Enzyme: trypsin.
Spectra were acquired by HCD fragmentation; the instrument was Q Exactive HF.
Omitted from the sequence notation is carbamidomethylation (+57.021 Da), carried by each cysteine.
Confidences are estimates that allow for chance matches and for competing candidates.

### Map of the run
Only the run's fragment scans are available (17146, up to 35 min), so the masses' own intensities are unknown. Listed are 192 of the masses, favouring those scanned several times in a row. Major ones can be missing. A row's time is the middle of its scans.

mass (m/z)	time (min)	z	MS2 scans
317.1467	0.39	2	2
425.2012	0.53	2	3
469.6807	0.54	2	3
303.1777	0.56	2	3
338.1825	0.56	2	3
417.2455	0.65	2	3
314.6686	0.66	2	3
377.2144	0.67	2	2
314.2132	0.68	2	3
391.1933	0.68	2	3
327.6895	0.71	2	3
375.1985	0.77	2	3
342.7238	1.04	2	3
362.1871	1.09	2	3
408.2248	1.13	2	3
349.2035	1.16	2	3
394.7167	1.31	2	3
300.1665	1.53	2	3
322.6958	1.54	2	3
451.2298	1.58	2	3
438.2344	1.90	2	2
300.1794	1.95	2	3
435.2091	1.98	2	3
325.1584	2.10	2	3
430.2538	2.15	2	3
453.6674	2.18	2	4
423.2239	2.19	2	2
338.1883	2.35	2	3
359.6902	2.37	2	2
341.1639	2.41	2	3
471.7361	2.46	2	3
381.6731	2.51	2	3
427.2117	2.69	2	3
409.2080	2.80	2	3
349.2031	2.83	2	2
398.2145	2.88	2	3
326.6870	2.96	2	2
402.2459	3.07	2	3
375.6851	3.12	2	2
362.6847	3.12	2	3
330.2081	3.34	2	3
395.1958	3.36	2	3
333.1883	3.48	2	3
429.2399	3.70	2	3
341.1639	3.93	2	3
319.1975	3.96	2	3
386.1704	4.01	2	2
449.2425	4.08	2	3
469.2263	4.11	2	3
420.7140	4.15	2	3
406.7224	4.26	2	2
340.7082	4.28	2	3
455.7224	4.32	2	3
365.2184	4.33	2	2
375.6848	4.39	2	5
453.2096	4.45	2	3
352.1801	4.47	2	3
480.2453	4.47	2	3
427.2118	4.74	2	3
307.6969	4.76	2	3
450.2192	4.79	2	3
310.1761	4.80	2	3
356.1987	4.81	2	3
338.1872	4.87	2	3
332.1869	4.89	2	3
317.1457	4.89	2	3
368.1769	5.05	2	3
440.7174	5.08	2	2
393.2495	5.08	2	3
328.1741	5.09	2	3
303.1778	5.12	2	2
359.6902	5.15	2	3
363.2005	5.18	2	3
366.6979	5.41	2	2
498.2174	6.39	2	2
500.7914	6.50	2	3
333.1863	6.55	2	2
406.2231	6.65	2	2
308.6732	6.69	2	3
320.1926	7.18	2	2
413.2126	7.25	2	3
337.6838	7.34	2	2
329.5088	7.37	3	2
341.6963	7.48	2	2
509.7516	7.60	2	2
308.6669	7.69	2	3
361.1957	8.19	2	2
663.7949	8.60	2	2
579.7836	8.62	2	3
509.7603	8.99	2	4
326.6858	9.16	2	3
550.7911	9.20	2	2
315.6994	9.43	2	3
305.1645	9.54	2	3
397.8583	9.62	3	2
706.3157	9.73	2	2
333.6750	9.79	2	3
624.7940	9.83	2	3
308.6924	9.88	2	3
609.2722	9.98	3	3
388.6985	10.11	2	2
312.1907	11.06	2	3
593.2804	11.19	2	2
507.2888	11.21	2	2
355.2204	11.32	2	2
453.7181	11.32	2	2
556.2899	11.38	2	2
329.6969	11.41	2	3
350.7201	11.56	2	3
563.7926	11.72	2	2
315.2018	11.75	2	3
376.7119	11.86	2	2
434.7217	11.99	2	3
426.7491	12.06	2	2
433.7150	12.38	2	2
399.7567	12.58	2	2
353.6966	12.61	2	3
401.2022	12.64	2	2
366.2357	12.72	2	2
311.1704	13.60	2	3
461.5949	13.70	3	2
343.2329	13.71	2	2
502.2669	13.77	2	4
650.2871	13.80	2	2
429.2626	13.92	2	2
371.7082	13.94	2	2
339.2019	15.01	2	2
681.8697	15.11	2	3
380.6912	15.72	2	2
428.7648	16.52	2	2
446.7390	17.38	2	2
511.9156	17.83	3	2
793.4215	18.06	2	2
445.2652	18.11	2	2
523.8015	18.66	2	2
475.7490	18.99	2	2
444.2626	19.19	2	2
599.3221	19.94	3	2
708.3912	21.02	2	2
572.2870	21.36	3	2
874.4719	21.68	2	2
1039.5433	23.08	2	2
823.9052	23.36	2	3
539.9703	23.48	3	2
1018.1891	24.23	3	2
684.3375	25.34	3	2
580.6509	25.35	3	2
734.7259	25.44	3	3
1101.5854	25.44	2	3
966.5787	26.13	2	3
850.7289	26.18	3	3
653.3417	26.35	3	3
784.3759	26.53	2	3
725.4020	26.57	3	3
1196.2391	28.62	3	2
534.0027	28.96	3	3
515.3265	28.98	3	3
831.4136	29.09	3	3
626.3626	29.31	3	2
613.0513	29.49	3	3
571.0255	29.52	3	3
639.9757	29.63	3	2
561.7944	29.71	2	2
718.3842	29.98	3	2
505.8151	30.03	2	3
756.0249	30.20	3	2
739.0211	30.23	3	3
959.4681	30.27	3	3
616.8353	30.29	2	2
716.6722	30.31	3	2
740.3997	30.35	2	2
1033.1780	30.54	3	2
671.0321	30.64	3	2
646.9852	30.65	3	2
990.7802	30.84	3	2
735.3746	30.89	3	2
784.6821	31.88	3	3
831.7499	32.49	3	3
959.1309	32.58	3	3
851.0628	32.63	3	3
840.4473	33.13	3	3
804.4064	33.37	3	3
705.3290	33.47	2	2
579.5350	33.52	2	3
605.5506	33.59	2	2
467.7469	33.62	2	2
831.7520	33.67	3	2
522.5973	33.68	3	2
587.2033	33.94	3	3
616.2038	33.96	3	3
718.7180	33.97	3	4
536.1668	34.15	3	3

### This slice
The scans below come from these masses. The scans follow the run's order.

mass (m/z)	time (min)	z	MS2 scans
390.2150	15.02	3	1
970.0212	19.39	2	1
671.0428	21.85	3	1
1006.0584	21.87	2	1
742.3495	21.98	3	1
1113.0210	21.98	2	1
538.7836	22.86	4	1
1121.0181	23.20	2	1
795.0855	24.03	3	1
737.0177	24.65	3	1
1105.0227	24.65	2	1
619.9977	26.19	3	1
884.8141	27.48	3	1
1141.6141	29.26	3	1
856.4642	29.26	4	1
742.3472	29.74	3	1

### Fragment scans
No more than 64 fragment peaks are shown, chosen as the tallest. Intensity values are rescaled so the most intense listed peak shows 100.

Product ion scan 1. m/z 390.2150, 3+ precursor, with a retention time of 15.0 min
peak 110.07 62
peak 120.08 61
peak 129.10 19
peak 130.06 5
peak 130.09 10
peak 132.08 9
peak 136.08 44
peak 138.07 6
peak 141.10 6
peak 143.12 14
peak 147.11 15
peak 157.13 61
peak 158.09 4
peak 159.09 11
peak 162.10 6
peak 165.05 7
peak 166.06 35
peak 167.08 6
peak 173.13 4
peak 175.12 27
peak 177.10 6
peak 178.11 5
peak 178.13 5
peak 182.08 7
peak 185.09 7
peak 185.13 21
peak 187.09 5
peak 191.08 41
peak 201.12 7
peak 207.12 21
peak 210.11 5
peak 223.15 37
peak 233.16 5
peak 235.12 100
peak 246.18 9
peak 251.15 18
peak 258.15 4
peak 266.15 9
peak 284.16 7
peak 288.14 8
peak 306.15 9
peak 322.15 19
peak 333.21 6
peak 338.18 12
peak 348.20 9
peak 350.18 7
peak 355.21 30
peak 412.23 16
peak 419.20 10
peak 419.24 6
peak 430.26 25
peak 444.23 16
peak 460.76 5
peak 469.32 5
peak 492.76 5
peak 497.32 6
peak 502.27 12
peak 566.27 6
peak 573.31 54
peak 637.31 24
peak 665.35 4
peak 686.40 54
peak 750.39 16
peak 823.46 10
Call: LAPHIAFPM[+15.9949]R (very strong)
Matched peaks:
175.12,y1
322.15,y2
419.20,y3
210.11,y3^2+
566.27,y4
637.31,y5
750.39,y6
444.23,y7^2+
492.76,y8^2+
185.13,b2
419.24,b4
158.09,y1-17
355.21,y3-64
178.11,y3-64^2+
502.27,y4-64
573.31,y5-64
686.40,y6-64
823.46,y7-64
412.23,y7-64^2+
460.76,y8-64^2+
157.13,a2
306.15,int(APH)
348.20,int(PHI)
110.07,Imm-H
120.08,Imm-F

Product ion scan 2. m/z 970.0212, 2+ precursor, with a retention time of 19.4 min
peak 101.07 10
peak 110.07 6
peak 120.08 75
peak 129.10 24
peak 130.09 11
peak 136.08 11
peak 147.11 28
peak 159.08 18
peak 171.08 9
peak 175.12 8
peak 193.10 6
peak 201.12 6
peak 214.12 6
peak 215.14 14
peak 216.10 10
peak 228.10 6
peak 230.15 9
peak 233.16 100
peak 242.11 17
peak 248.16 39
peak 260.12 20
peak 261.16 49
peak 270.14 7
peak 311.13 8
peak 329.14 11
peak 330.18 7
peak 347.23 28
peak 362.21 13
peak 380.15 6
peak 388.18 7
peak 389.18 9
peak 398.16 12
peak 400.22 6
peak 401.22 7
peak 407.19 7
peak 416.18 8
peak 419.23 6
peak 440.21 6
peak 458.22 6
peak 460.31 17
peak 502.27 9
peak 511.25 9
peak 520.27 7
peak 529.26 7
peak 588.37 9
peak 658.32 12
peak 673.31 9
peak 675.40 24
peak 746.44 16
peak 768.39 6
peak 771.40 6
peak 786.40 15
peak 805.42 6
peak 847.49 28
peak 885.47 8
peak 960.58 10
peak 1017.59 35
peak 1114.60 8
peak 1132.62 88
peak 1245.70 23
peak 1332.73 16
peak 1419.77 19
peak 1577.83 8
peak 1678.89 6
Call: FITGTSSLN[+0.9840]GLTASQIVTK (very strong)
Matched peaks:
147.11,y1
248.16,y2
347.23,y3
460.31,y4
588.37,y5
675.40,y6
746.44,y7
847.49,y8
1017.59,y10
1132.62,y11
1245.70,y12
1332.73,y13
1419.77,y14
1577.83,y16
1678.89,y17
261.16,b2
362.21,b3
419.23,b4
520.27,b5
129.10,y1-18
130.09,y1-17
230.15,y2-18
1114.60,y11-18
401.22,b4-18
502.27,b5-18
233.16,a2
159.08,int(TG)
201.12,int(SL)
215.14,int(IT)
216.10,int(SQ)
242.11,int(TGT-18)
260.12,int(TGT)
388.18,int(TASQ)
400.22,int(ASQI)
101.07,Imm-Q
120.08,Imm-F

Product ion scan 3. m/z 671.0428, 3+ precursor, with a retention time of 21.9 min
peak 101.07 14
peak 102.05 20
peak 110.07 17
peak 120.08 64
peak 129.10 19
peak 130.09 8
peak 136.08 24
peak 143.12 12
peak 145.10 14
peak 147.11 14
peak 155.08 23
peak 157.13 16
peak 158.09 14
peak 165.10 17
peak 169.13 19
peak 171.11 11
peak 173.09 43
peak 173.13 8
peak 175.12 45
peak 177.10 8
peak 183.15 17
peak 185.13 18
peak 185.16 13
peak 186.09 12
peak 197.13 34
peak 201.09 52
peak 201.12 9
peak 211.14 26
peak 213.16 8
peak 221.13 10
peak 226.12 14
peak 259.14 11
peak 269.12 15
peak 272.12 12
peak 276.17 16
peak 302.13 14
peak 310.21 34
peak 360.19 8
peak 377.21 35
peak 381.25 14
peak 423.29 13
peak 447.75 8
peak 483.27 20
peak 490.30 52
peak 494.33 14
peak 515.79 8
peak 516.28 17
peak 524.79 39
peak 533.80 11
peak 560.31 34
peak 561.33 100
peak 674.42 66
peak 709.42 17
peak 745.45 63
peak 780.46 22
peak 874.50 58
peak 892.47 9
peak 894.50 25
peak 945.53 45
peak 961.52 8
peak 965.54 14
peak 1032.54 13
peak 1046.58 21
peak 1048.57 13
Call: IPVIAGTGANATAEAIALTTR (very strong)
Matched peaks:
175.12,y1
276.17,y2
377.21,y3
490.30,y4
561.33,y5
674.42,y6
745.45,y7
874.50,y8
945.53,y9
1046.58,y10
211.14,b2
310.21,b3
423.29,b4
494.33,b5
709.42,b8
780.46,b9
894.50,b10
965.54,b11
158.09,y1-17
259.14,y2-17
360.19,y3-17
892.47,y19-17^2+
1048.57,b12-18
183.15,a2
145.10,int(AT-28)
155.08,int(AT-18)
157.13,int(IA-28)
169.13,int(PV-28)
173.09,int(AT)
185.13,int(IA)
185.16,int(VI-28)
186.09,int(AN)
197.13,int(PV)
201.09,int(AE)
213.16,int(VI)
272.12,int(AEA)
302.13,int(TAE)
381.25,int(PVIA)
102.05,Imm-E

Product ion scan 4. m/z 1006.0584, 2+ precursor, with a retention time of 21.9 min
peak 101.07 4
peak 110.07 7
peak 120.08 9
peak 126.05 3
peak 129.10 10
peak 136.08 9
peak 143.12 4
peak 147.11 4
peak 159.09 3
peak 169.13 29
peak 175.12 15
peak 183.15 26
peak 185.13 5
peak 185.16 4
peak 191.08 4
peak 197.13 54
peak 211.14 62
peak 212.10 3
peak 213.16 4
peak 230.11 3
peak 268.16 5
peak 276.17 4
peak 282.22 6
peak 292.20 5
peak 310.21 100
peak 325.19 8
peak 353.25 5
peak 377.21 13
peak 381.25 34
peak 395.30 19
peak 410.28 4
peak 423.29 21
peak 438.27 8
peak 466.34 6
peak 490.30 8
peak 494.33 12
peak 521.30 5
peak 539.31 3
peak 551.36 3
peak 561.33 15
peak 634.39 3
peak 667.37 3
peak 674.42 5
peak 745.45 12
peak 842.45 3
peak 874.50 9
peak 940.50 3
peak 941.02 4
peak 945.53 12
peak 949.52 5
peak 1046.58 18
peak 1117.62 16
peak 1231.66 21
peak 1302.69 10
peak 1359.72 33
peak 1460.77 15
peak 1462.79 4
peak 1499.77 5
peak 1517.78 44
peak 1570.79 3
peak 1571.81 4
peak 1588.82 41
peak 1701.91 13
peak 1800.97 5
Same neutral mass as scan 3, in a different charge state and at about the same time. Recurring here: scan 3's y3, y4, y5, y6, y7, y8, y9 and y10.
Call: IPVIAGTGANATAEAIALTTR (very strong)
Matched peaks:
175.12,y1
276.17,y2
377.21,y3
490.30,y4
561.33,y5
674.42,y6
745.45,y7
874.50,y8
945.53,y9
1046.58,y10
1117.62,y11
1231.66,y12
1302.69,y13
1359.72,y14
1460.77,y15
1517.78,y16
1588.82,y17
1701.91,y18
1800.97,y19
949.52,y20^2+
211.14,b2
310.21,b3
423.29,b4
494.33,b5
551.36,b6
1499.77,y16-18
842.45,y18-18^2+
292.20,b3-18
634.39,b7-18
183.15,a2
282.22,a3
395.30,a4
466.34,a5
169.13,int(PV-28)
185.13,int(IA)
185.16,int(VI-28)
197.13,int(PV)
212.10,int(AGT-18)
213.16,int(VI)
230.11,int(AGT)
381.25,int(PVIA)
438.27,int(PVIAG)
539.31,int(PVIAGT)

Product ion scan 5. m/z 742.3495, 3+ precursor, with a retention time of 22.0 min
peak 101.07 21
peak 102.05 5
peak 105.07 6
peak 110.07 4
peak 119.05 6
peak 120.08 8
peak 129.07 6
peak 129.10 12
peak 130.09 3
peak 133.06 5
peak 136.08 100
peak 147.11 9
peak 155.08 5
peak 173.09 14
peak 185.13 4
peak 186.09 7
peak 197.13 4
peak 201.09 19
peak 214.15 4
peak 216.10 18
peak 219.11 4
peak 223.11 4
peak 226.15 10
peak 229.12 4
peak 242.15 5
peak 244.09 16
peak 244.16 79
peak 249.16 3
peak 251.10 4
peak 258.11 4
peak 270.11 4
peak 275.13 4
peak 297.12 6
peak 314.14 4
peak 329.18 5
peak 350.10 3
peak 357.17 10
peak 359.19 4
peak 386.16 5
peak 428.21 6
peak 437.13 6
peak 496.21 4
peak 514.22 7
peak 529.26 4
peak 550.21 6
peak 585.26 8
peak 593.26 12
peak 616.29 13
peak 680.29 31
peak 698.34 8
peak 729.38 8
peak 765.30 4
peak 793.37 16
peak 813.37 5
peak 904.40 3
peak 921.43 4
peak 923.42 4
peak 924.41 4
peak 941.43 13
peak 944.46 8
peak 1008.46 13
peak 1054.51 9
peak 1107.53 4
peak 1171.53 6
Call: AEGQQALDQLYSQLSSM[+15.9949]DPK (very strong)
Matched peaks:
147.11,y1
244.16,y2
359.19,y3
593.26,y5
680.29,y6
793.37,y7
921.43,y8
1008.46,y9
1171.53,y10
201.09,b2
258.11,b3
386.16,b4
514.22,b5
585.26,b6
698.34,b7
813.37,b8
941.43,b9
1054.51,b10
129.10,y1-18
130.09,y1-17
226.15,y2-18
529.26,y5-64
616.29,y6-64
729.38,y7-64
904.40,y8-17
944.46,y9-64
1107.53,y10-64
496.21,b5-18
923.42,b9-18
924.41,b9-17
173.09,a2
185.13,int(AL)
186.09,int(GQ)
214.15,int(QL-28)
216.10,int(SQ)
223.11,int(YS-28)
229.12,int(LD)
242.15,int(QL)
244.09,int(DQ)
251.10,int(YS)
314.14,int(GQQ)
329.18,int(SQL)
350.10,int(SM[+15.9949]D)
357.17,int(LDQ)
428.21,int(QALD)
437.13,int(SSM[+15.9949]D)
101.07,Imm-Q
102.05,Imm-E
136.08,Imm-Y

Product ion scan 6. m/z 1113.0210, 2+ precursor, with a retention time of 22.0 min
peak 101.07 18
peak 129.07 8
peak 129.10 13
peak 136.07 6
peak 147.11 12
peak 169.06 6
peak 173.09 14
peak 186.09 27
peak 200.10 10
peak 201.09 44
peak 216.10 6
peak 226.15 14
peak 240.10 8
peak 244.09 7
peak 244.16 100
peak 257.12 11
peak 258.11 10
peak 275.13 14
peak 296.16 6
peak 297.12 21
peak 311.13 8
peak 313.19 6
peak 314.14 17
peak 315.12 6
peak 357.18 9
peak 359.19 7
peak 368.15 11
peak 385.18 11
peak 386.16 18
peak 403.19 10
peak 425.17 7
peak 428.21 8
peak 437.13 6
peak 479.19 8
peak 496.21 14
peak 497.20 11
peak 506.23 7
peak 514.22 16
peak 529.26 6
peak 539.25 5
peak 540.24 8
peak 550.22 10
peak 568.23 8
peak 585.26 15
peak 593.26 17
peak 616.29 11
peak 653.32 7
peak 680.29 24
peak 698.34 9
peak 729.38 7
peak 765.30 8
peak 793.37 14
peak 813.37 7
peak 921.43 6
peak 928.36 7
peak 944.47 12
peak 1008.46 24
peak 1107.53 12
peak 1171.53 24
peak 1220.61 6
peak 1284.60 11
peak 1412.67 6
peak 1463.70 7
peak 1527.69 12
Same neutral mass as scan 5, at another charge and at about the same time. The peaks in common include scan 5's y2, y3, y5, y6, y7, y8, y9 and y10.
Call: AEGQQALDQLYSQLSSM[+15.9949]DPK (very strong)
Matched peaks:
147.11,y1
244.16,y2
359.19,y3
506.23,y4
593.26,y5
680.29,y6
793.37,y7
921.43,y8
1008.46,y9
1171.53,y10
1284.60,y11
1412.67,y12
1527.69,y13
201.09,b2
258.11,b3
386.16,b4
514.22,b5
585.26,b6
698.34,b7
813.37,b8
129.10,y1-18
226.15,y2-18
529.26,y5-64
616.29,y6-64
729.38,y7-64
944.47,y9-64
1107.53,y10-64
1220.61,y11-64
1463.70,y13-64
240.10,b3-18
368.15,b4-18
496.21,b5-18
497.20,b5-17
568.23,b6-17
173.09,a2
186.09,int(GQ)
200.10,int(QA)
216.10,int(SQ)
244.09,int(DQ)
257.12,int(QQ)
313.19,int(QAL)
314.14,int(GQQ)
357.18,int(LDQ)
385.18,int(GQQA)
428.21,int(QALD)
437.13,int(SSM[+15.9949]D)
101.07,Imm-Q
136.07,Imm-Y

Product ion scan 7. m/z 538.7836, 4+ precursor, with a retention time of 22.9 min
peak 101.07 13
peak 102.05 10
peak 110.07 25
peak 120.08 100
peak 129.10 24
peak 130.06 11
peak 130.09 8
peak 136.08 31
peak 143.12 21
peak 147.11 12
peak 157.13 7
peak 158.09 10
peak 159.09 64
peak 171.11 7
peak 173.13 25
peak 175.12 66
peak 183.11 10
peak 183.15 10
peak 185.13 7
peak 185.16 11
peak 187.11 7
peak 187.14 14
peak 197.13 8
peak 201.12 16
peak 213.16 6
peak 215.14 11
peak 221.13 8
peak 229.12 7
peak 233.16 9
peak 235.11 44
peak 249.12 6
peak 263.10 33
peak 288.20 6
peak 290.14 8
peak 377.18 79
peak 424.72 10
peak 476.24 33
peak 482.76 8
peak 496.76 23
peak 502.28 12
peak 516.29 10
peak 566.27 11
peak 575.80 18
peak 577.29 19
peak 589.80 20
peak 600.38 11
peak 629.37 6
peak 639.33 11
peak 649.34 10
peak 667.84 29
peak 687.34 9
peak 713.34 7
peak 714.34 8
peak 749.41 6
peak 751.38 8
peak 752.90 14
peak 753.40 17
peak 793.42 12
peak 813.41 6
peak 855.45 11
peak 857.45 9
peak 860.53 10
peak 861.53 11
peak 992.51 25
Call: LDLDRIEHWVGLGATVSDR (very strong)
Matched peaks:
175.12,y1
290.14,y2
377.18,y3
476.24,y4
577.29,y5
229.12,b2
855.45,b7
992.51,b8
496.76,b8^2+
589.80,b9^2+
639.33,b10^2+
667.84,b11^2+
752.90,b13^2+
158.09,y1-17
687.34,y7-18
857.45,y9-18
201.12,a2
143.12,int(GL-28)
171.11,int(GL)
187.11,int(VS)
566.27,int(IEHW)
102.05,Imm-E
110.07,Imm-H
159.09,Imm-W
753.40,b13^2+ iso1

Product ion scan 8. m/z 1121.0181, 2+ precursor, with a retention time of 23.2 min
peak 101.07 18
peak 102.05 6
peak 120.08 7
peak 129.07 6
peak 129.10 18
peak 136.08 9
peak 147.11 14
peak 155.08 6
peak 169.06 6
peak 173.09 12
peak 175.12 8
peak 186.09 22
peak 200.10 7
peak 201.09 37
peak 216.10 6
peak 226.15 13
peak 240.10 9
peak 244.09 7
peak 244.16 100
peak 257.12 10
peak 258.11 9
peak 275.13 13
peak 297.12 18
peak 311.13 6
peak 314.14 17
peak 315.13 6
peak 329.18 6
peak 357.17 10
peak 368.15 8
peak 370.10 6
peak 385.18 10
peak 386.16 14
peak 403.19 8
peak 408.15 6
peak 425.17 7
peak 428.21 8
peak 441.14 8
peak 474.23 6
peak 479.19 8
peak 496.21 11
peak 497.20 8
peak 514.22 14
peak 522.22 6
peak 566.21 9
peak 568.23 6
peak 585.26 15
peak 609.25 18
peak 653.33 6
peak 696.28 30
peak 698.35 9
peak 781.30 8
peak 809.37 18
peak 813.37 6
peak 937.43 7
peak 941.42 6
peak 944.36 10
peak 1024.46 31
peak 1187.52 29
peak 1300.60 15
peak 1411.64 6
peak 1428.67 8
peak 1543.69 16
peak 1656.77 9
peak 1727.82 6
Against scan 6, this peptide measures about 15.99 Da heavier. Recurring here: scan 6's b3, b4, b5, b6, b7, b8, y1 and y2. Shifted by that mass: scan 6's y4 to 522.22, y5 to 609.25, y6 to 696.28, y7 to 809.37, y8 to 937.43.
Call: AEGQQALDQLYSQLSSM[+31.9898]DPK (strong)
Matched peaks:
147.11,y1
244.16,y2
522.22,y4
609.25,y5
696.28,y6
809.37,y7
937.43,y8
1024.46,y9
1187.52,y10
1300.60,y11
1428.67,y12
1543.69,y13
1656.77,y14
201.09,b2
258.11,b3
386.16,b4
514.22,b5
585.26,b6
698.35,b7
813.37,b8
941.42,b9
129.10,y1-18
226.15,y2-18
1411.64,y12-17
240.10,b3-18
368.15,b4-18
496.21,b5-18
497.20,b5-17
568.23,b6-17
173.09,a2
186.09,int(GQ)
200.10,int(QA)
216.10,int(SQ)
244.09,int(DQ)
257.12,int(QQ)
297.12,int(EGQ-18)
314.14,int(GQQ)
315.13,int(EGQ)
329.18,int(SQL)
357.17,int(LDQ)
385.18,int(GQQA)
428.21,int(QALD)
101.07,Imm-Q
102.05,Imm-E
136.08,Imm-Y

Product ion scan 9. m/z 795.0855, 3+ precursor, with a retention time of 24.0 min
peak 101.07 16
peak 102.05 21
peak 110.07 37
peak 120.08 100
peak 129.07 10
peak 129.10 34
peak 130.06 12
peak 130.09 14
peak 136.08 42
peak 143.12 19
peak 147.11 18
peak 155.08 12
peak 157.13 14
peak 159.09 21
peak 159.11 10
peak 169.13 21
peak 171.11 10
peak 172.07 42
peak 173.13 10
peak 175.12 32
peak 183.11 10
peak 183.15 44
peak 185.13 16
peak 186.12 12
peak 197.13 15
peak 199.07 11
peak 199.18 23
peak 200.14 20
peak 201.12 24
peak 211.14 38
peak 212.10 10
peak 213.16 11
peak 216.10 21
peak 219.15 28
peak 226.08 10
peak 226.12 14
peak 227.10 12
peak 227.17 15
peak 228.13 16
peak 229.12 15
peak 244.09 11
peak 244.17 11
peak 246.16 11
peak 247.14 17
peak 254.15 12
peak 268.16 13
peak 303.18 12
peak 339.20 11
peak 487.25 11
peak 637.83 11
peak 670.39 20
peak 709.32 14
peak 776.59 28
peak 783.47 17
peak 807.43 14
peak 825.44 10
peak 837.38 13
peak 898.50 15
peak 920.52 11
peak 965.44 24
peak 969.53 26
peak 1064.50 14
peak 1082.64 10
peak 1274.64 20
Call: GNIPIFEPGLAPLVQQNYEAGR (strong)
Matched peaks:
175.12,y1
303.18,y3
709.32,y6
837.38,y7
965.44,y8
1064.50,y9
1274.64,y11
637.83,y11^2+
172.07,b2
268.16,int(PGL)
339.20,int(PGLA)
487.25,int(PIFE)
101.07,Imm-Q
102.05,Imm-E
120.08,Imm-F
136.08,Imm-Y

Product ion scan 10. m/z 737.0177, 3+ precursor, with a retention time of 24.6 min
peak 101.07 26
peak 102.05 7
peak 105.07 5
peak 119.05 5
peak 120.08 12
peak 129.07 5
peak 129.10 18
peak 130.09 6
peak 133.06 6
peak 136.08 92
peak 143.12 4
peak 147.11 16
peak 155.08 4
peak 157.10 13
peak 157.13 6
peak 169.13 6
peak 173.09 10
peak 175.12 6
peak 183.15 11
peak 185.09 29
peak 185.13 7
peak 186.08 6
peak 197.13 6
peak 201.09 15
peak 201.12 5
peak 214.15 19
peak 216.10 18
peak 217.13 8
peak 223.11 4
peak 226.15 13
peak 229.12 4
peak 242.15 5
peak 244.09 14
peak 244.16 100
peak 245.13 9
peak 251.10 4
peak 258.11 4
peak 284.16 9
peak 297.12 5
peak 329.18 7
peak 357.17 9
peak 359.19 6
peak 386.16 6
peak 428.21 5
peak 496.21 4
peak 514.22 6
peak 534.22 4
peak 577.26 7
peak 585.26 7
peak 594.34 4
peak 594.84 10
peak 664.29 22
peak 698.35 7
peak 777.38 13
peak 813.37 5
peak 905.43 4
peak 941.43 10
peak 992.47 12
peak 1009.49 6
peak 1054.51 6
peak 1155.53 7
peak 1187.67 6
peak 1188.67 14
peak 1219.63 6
Against scan 5, this peptide measures about 16.00 Da lighter. Shared peaks include scan 5's b6, b7, b8, b9, b10, y1, y2 and y3. Moved by the same mass: scan 5's y5 to 577.26, y6 to 664.29, y7 to 777.38, y8 to 905.43, y9 to 992.47.
Call: AEGQQALDQLYSQLSSMDPK (very strong)
Matched peaks:
147.11,y1
244.16,y2
359.19,y3
577.26,y5
664.29,y6
777.38,y7
905.43,y8
992.47,y9
1155.53,y10
201.09,b2
258.11,b3
386.16,b4
514.22,b5
585.26,b6
698.35,b7
813.37,b8
941.43,b9
1054.51,b10
129.10,y1-18
130.09,y1-17
226.15,y2-18
496.21,b5-18
173.09,a2
157.13,int(AL-28)
185.13,int(AL)
201.12,int(LS)
214.15,int(QL-28)
216.10,int(SQ)
223.11,int(YS-28)
229.12,int(LD)
242.15,int(QL)
244.09,int(DQ)
251.10,int(YS)
329.18,int(SQL)
357.17,int(LDQ)
428.21,int(QALD)
101.07,Imm-Q
102.05,Imm-E
136.08,Imm-Y

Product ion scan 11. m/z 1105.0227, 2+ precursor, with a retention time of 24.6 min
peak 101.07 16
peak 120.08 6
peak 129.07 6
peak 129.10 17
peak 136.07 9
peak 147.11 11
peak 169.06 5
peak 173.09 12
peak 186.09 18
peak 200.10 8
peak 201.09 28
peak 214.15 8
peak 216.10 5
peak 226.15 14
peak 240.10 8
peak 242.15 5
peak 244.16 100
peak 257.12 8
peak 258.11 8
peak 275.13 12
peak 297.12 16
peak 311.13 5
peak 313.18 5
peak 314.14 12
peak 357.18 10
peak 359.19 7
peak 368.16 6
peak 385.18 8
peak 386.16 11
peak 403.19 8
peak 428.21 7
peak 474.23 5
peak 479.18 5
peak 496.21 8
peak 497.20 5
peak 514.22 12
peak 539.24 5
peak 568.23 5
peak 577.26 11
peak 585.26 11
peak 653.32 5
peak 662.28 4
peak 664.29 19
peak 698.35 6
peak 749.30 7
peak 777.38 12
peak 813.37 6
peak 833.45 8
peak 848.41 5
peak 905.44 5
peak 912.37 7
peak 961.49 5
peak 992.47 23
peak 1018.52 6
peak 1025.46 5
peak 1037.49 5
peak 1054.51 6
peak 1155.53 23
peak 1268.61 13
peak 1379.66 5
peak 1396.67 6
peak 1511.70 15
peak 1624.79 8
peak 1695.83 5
Same neutral mass as scan 10, at another charge and at about the same time. Shared peaks include that scan's y2, y3, y5, y6, y7, y8, y9 and y10.
Call: AEGQQALDQLYSQLSSMDPK (very strong)
Matched peaks:
147.11,y1
244.16,y2
359.19,y3
577.26,y5
664.29,y6
777.38,y7
905.44,y8
992.47,y9
1155.53,y10
1268.61,y11
1396.67,y12
1511.70,y13
1624.79,y14
848.41,y15^2+
201.09,b2
258.11,b3
386.16,b4
514.22,b5
585.26,b6
698.35,b7
813.37,b8
1054.51,b10
129.10,y1-18
226.15,y2-18
240.10,b3-18
368.16,b4-18
496.21,b5-18
497.20,b5-17
568.23,b6-17
1037.49,b10-17
173.09,a2
186.09,int(GQ)
200.10,int(QA)
214.15,int(QL-28)
216.10,int(SQ)
242.15,int(QL)
257.12,int(QQ)
313.18,int(QAL)
314.14,int(GQQ)
357.18,int(LDQ)
385.18,int(GQQA)
428.21,int(QALD)
101.07,Imm-Q
136.07,Imm-Y

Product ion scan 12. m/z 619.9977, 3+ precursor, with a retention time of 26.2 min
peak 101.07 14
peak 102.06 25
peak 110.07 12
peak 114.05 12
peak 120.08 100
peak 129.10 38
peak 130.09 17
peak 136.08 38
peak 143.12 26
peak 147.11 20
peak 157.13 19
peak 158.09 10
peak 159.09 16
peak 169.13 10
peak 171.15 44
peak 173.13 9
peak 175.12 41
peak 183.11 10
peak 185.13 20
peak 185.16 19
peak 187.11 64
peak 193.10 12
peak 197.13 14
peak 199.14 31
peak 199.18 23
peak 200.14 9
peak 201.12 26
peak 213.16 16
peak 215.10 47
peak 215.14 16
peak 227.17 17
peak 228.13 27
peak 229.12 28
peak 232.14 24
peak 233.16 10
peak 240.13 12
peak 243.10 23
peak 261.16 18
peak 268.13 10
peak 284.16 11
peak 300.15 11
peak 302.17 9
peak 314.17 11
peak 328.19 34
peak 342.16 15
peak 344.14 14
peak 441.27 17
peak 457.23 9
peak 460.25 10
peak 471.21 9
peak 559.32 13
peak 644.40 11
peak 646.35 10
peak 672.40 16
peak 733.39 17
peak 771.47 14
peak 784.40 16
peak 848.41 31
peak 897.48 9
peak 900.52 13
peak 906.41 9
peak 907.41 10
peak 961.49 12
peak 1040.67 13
Call: DVLIVEDIIDSGNTLNK (very strong)
Matched peaks:
147.11,y1
261.16,y2
646.35,y6
733.39,y7
848.41,y8
961.49,y9
215.10,b2
328.19,b3
441.27,b4
784.40,b7
129.10,y1-18
130.09,y1-17
187.11,a2
344.14,int(VED)
457.23,int(IVED)
102.06,Imm-E

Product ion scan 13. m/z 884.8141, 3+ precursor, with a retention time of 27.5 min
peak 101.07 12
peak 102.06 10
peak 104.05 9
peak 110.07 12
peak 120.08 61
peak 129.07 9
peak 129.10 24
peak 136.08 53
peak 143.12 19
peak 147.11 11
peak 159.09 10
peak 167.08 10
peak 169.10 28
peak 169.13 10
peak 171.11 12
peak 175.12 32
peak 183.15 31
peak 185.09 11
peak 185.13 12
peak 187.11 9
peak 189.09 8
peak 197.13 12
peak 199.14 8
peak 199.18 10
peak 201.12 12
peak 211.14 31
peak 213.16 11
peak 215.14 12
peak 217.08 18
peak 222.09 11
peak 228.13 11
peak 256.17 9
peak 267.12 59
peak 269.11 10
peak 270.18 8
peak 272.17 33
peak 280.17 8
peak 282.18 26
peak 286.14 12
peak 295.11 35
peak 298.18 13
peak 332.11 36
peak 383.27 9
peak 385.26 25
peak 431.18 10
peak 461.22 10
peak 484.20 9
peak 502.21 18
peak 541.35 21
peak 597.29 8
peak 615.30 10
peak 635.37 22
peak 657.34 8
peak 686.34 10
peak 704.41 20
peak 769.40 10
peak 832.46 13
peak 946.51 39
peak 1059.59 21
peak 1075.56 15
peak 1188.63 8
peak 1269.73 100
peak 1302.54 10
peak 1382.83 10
Call: SEDVALAATDPSLLPLLNQYGVLPR (very strong)
Matched peaks:
175.12,y1
272.17,y2
385.26,y3
541.35,y5
704.41,y6
832.46,y7
946.51,y8
1059.59,y9
1269.73,y11
635.37,y11^2+
1382.83,y12
217.08,b2
332.11,b3
431.18,b4
502.21,b5
615.30,b6
686.34,b7
484.20,b5-18
597.29,b6-18
189.09,a2
143.12,int(VA-28)
167.08,int(PS-18)
171.11,int(VA)
183.15,int(LP-28)
185.09,int(PS)
185.13,int(AL)
201.12,int(SL)
211.14,int(LP)
213.16,int(VL)
228.13,int(LN)
256.17,int(ALA)
270.18,int(GVL)
280.17,int(PSL-18)
286.14,int(DVA)
298.18,int(PSL)
101.07,Imm-Q
102.06,Imm-E
136.08,Imm-Y

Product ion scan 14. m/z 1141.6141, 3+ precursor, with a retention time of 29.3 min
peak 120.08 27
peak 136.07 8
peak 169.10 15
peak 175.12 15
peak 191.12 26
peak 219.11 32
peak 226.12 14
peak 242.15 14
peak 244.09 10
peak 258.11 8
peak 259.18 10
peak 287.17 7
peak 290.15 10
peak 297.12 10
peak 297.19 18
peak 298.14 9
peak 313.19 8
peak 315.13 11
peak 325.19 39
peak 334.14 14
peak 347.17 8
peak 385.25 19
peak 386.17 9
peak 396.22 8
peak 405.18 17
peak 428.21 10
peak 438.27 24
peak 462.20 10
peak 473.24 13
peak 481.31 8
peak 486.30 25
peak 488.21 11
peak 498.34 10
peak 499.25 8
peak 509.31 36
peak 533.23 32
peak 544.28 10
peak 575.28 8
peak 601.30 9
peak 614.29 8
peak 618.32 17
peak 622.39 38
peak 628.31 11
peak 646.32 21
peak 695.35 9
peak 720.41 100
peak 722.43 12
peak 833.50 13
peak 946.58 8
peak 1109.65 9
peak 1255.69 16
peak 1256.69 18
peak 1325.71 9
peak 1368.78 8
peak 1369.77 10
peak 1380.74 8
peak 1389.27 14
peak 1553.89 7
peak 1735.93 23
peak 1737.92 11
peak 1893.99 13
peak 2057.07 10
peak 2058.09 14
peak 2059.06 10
Call: AFADAGIPAGVIALVYGTPAEISEYLIPHPTIR (strong)
Matched peaks:
175.12,y1
486.30,y4
720.41,y6
833.50,y7
946.58,y8
1109.65,y9
1325.71,y11
1735.93,y15
1893.99,y17
2057.07,y18
1389.27,y26^2+
219.11,b2
290.15,b3
405.18,b4
533.23,b6
646.32,b7
1380.74,y26-17^2+
628.31,b7-18
191.12,a2
618.32,a7
169.10,int(PA)
226.12,int(PAG)
242.15,int(AGI)
244.09,int(DAG)
258.11,int(ADA)
298.14,int(PAE)
315.13,int(ADAG)
325.19,int(PAGV)
334.14,int(FAD)
438.27,int(PAGVI)
509.31,int(PAGVIA)
120.08,Imm-F
136.07,Imm-Y
2058.09,y18 iso1

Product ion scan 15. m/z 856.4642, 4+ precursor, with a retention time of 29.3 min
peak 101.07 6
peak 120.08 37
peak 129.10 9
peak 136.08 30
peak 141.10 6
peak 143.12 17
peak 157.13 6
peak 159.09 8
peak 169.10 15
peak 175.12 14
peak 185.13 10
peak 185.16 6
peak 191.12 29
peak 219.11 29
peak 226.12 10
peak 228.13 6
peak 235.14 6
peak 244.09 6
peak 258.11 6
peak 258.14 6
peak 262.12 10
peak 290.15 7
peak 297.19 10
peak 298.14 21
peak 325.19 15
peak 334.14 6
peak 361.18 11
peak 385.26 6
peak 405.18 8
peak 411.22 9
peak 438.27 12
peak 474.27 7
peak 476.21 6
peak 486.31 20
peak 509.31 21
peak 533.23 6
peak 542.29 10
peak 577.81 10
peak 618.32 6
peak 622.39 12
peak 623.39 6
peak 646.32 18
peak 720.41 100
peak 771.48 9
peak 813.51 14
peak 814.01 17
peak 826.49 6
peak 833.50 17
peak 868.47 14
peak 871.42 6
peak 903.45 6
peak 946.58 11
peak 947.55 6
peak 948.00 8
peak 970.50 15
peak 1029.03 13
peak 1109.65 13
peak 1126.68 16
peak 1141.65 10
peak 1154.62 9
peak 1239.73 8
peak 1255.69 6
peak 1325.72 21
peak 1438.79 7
Same neutral mass as scan 14, at another charge and at about the same time. The peaks in common include that scan's b7, y1, y4, y6, y7, y8, y9 and y11.
Call: AFADAGIPAGVIALVYGTPAEISEYLIPHPTIR (very strong)
Matched peaks:
175.12,y1
486.31,y4
720.41,y6
833.50,y7
946.58,y8
1109.65,y9
1325.72,y11
1438.79,y12
868.47,y15^2+
1029.03,y18^2+
219.11,b2
290.15,b3
405.18,b4
476.21,b5
533.23,b6
646.32,b7
871.42,b10
970.50,b11
1154.62,b13
235.14,y4-17^2+
191.12,a2
618.32,a7
141.10,int(PA-28)
157.13,int(IA-28)
169.10,int(PA)
185.13,int(IA)
226.12,int(PAG)
228.13,int(AGV)
244.09,int(DAG)
258.11,int(ADA)
298.14,int(PAE)
325.19,int(PAGV)
334.14,int(FAD)
411.22,int(PAEI)
438.27,int(PAGVI)
509.31,int(PAGVIA)
120.08,Imm-F
136.08,Imm-Y

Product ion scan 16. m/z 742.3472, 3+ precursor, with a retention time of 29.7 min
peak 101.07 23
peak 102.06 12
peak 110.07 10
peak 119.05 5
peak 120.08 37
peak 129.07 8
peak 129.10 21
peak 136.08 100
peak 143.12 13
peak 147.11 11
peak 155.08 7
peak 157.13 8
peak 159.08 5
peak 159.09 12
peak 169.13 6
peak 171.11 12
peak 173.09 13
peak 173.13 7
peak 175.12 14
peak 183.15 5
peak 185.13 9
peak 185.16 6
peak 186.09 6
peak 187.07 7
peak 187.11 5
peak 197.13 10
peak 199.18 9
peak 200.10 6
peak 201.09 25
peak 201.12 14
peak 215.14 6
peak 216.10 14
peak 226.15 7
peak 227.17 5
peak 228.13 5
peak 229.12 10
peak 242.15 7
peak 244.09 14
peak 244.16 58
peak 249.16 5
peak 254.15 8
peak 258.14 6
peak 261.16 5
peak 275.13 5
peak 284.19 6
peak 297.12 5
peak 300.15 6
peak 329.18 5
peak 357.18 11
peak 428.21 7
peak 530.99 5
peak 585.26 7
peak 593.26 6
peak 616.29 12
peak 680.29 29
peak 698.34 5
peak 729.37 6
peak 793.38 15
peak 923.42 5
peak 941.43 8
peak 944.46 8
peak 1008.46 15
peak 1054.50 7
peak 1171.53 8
The same precursor as scan 5, but 8 min later. Shared peaks include that scan's b10, y1, y2, y5, y6, y7, y9 and y10.
Call: AEGQQALDQLYSQLSSM[+15.9949]DPK (very strong)
Matched peaks:
147.11,y1
244.16,y2
593.26,y5
680.29,y6
793.38,y7
1008.46,y9
1171.53,y10
201.09,b2
585.26,b6
698.34,b7
941.43,b9
1054.50,b10
129.10,y1-18
226.15,y2-18
616.29,y6-64
729.37,y7-64
944.46,y9-64
923.42,b9-18
173.09,a2
157.13,int(AL-28)
159.08,int(EG-28)
173.13,int(LS-28)
185.13,int(AL)
186.09,int(GQ)
187.07,int(EG)
200.10,int(QA)
201.12,int(LS)
216.10,int(SQ)
229.12,int(LD)
242.15,int(QL)
244.09,int(DQ)
300.15,int(ALD)
329.18,int(SQL)
357.18,int(LDQ)
428.21,int(QALD)
101.07,Imm-Q
102.06,Imm-E
136.08,Imm-Y

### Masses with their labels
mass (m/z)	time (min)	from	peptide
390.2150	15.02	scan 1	LAPHIAFPM[+15.9949]R
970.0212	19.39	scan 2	FITGTSSLN[+0.9840]GLTASQIVTK
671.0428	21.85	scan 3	IPVIAGTGANATAEAIALTTR
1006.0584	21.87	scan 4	IPVIAGTGANATAEAIALTTR
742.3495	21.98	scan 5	AEGQQALDQLYSQLSSM[+15.9949]DPK
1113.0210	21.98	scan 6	AEGQQALDQLYSQLSSM[+15.9949]DPK
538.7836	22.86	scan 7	LDLDRIEHWVGLGATVSDR
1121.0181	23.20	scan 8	AEGQQALDQLYSQLSSM[+31.9898]DPK
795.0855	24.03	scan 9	GNIPIFEPGLAPLVQQNYEAGR
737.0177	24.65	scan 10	AEGQQALDQLYSQLSSMDPK
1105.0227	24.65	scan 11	AEGQQALDQLYSQLSSMDPK
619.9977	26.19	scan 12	DVLIVEDIIDSGNTLNK
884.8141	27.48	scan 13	SEDVALAATDPSLLPLLNQYGVLPR
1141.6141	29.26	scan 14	AFADAGIPAGVIALVYGTPAEISEYLIPHPTIR
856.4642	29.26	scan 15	AFADAGIPAGVIALVYGTPAEISEYLIPHPTIR
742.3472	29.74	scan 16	AEGQQALDQLYSQLSSM[+15.9949]DPK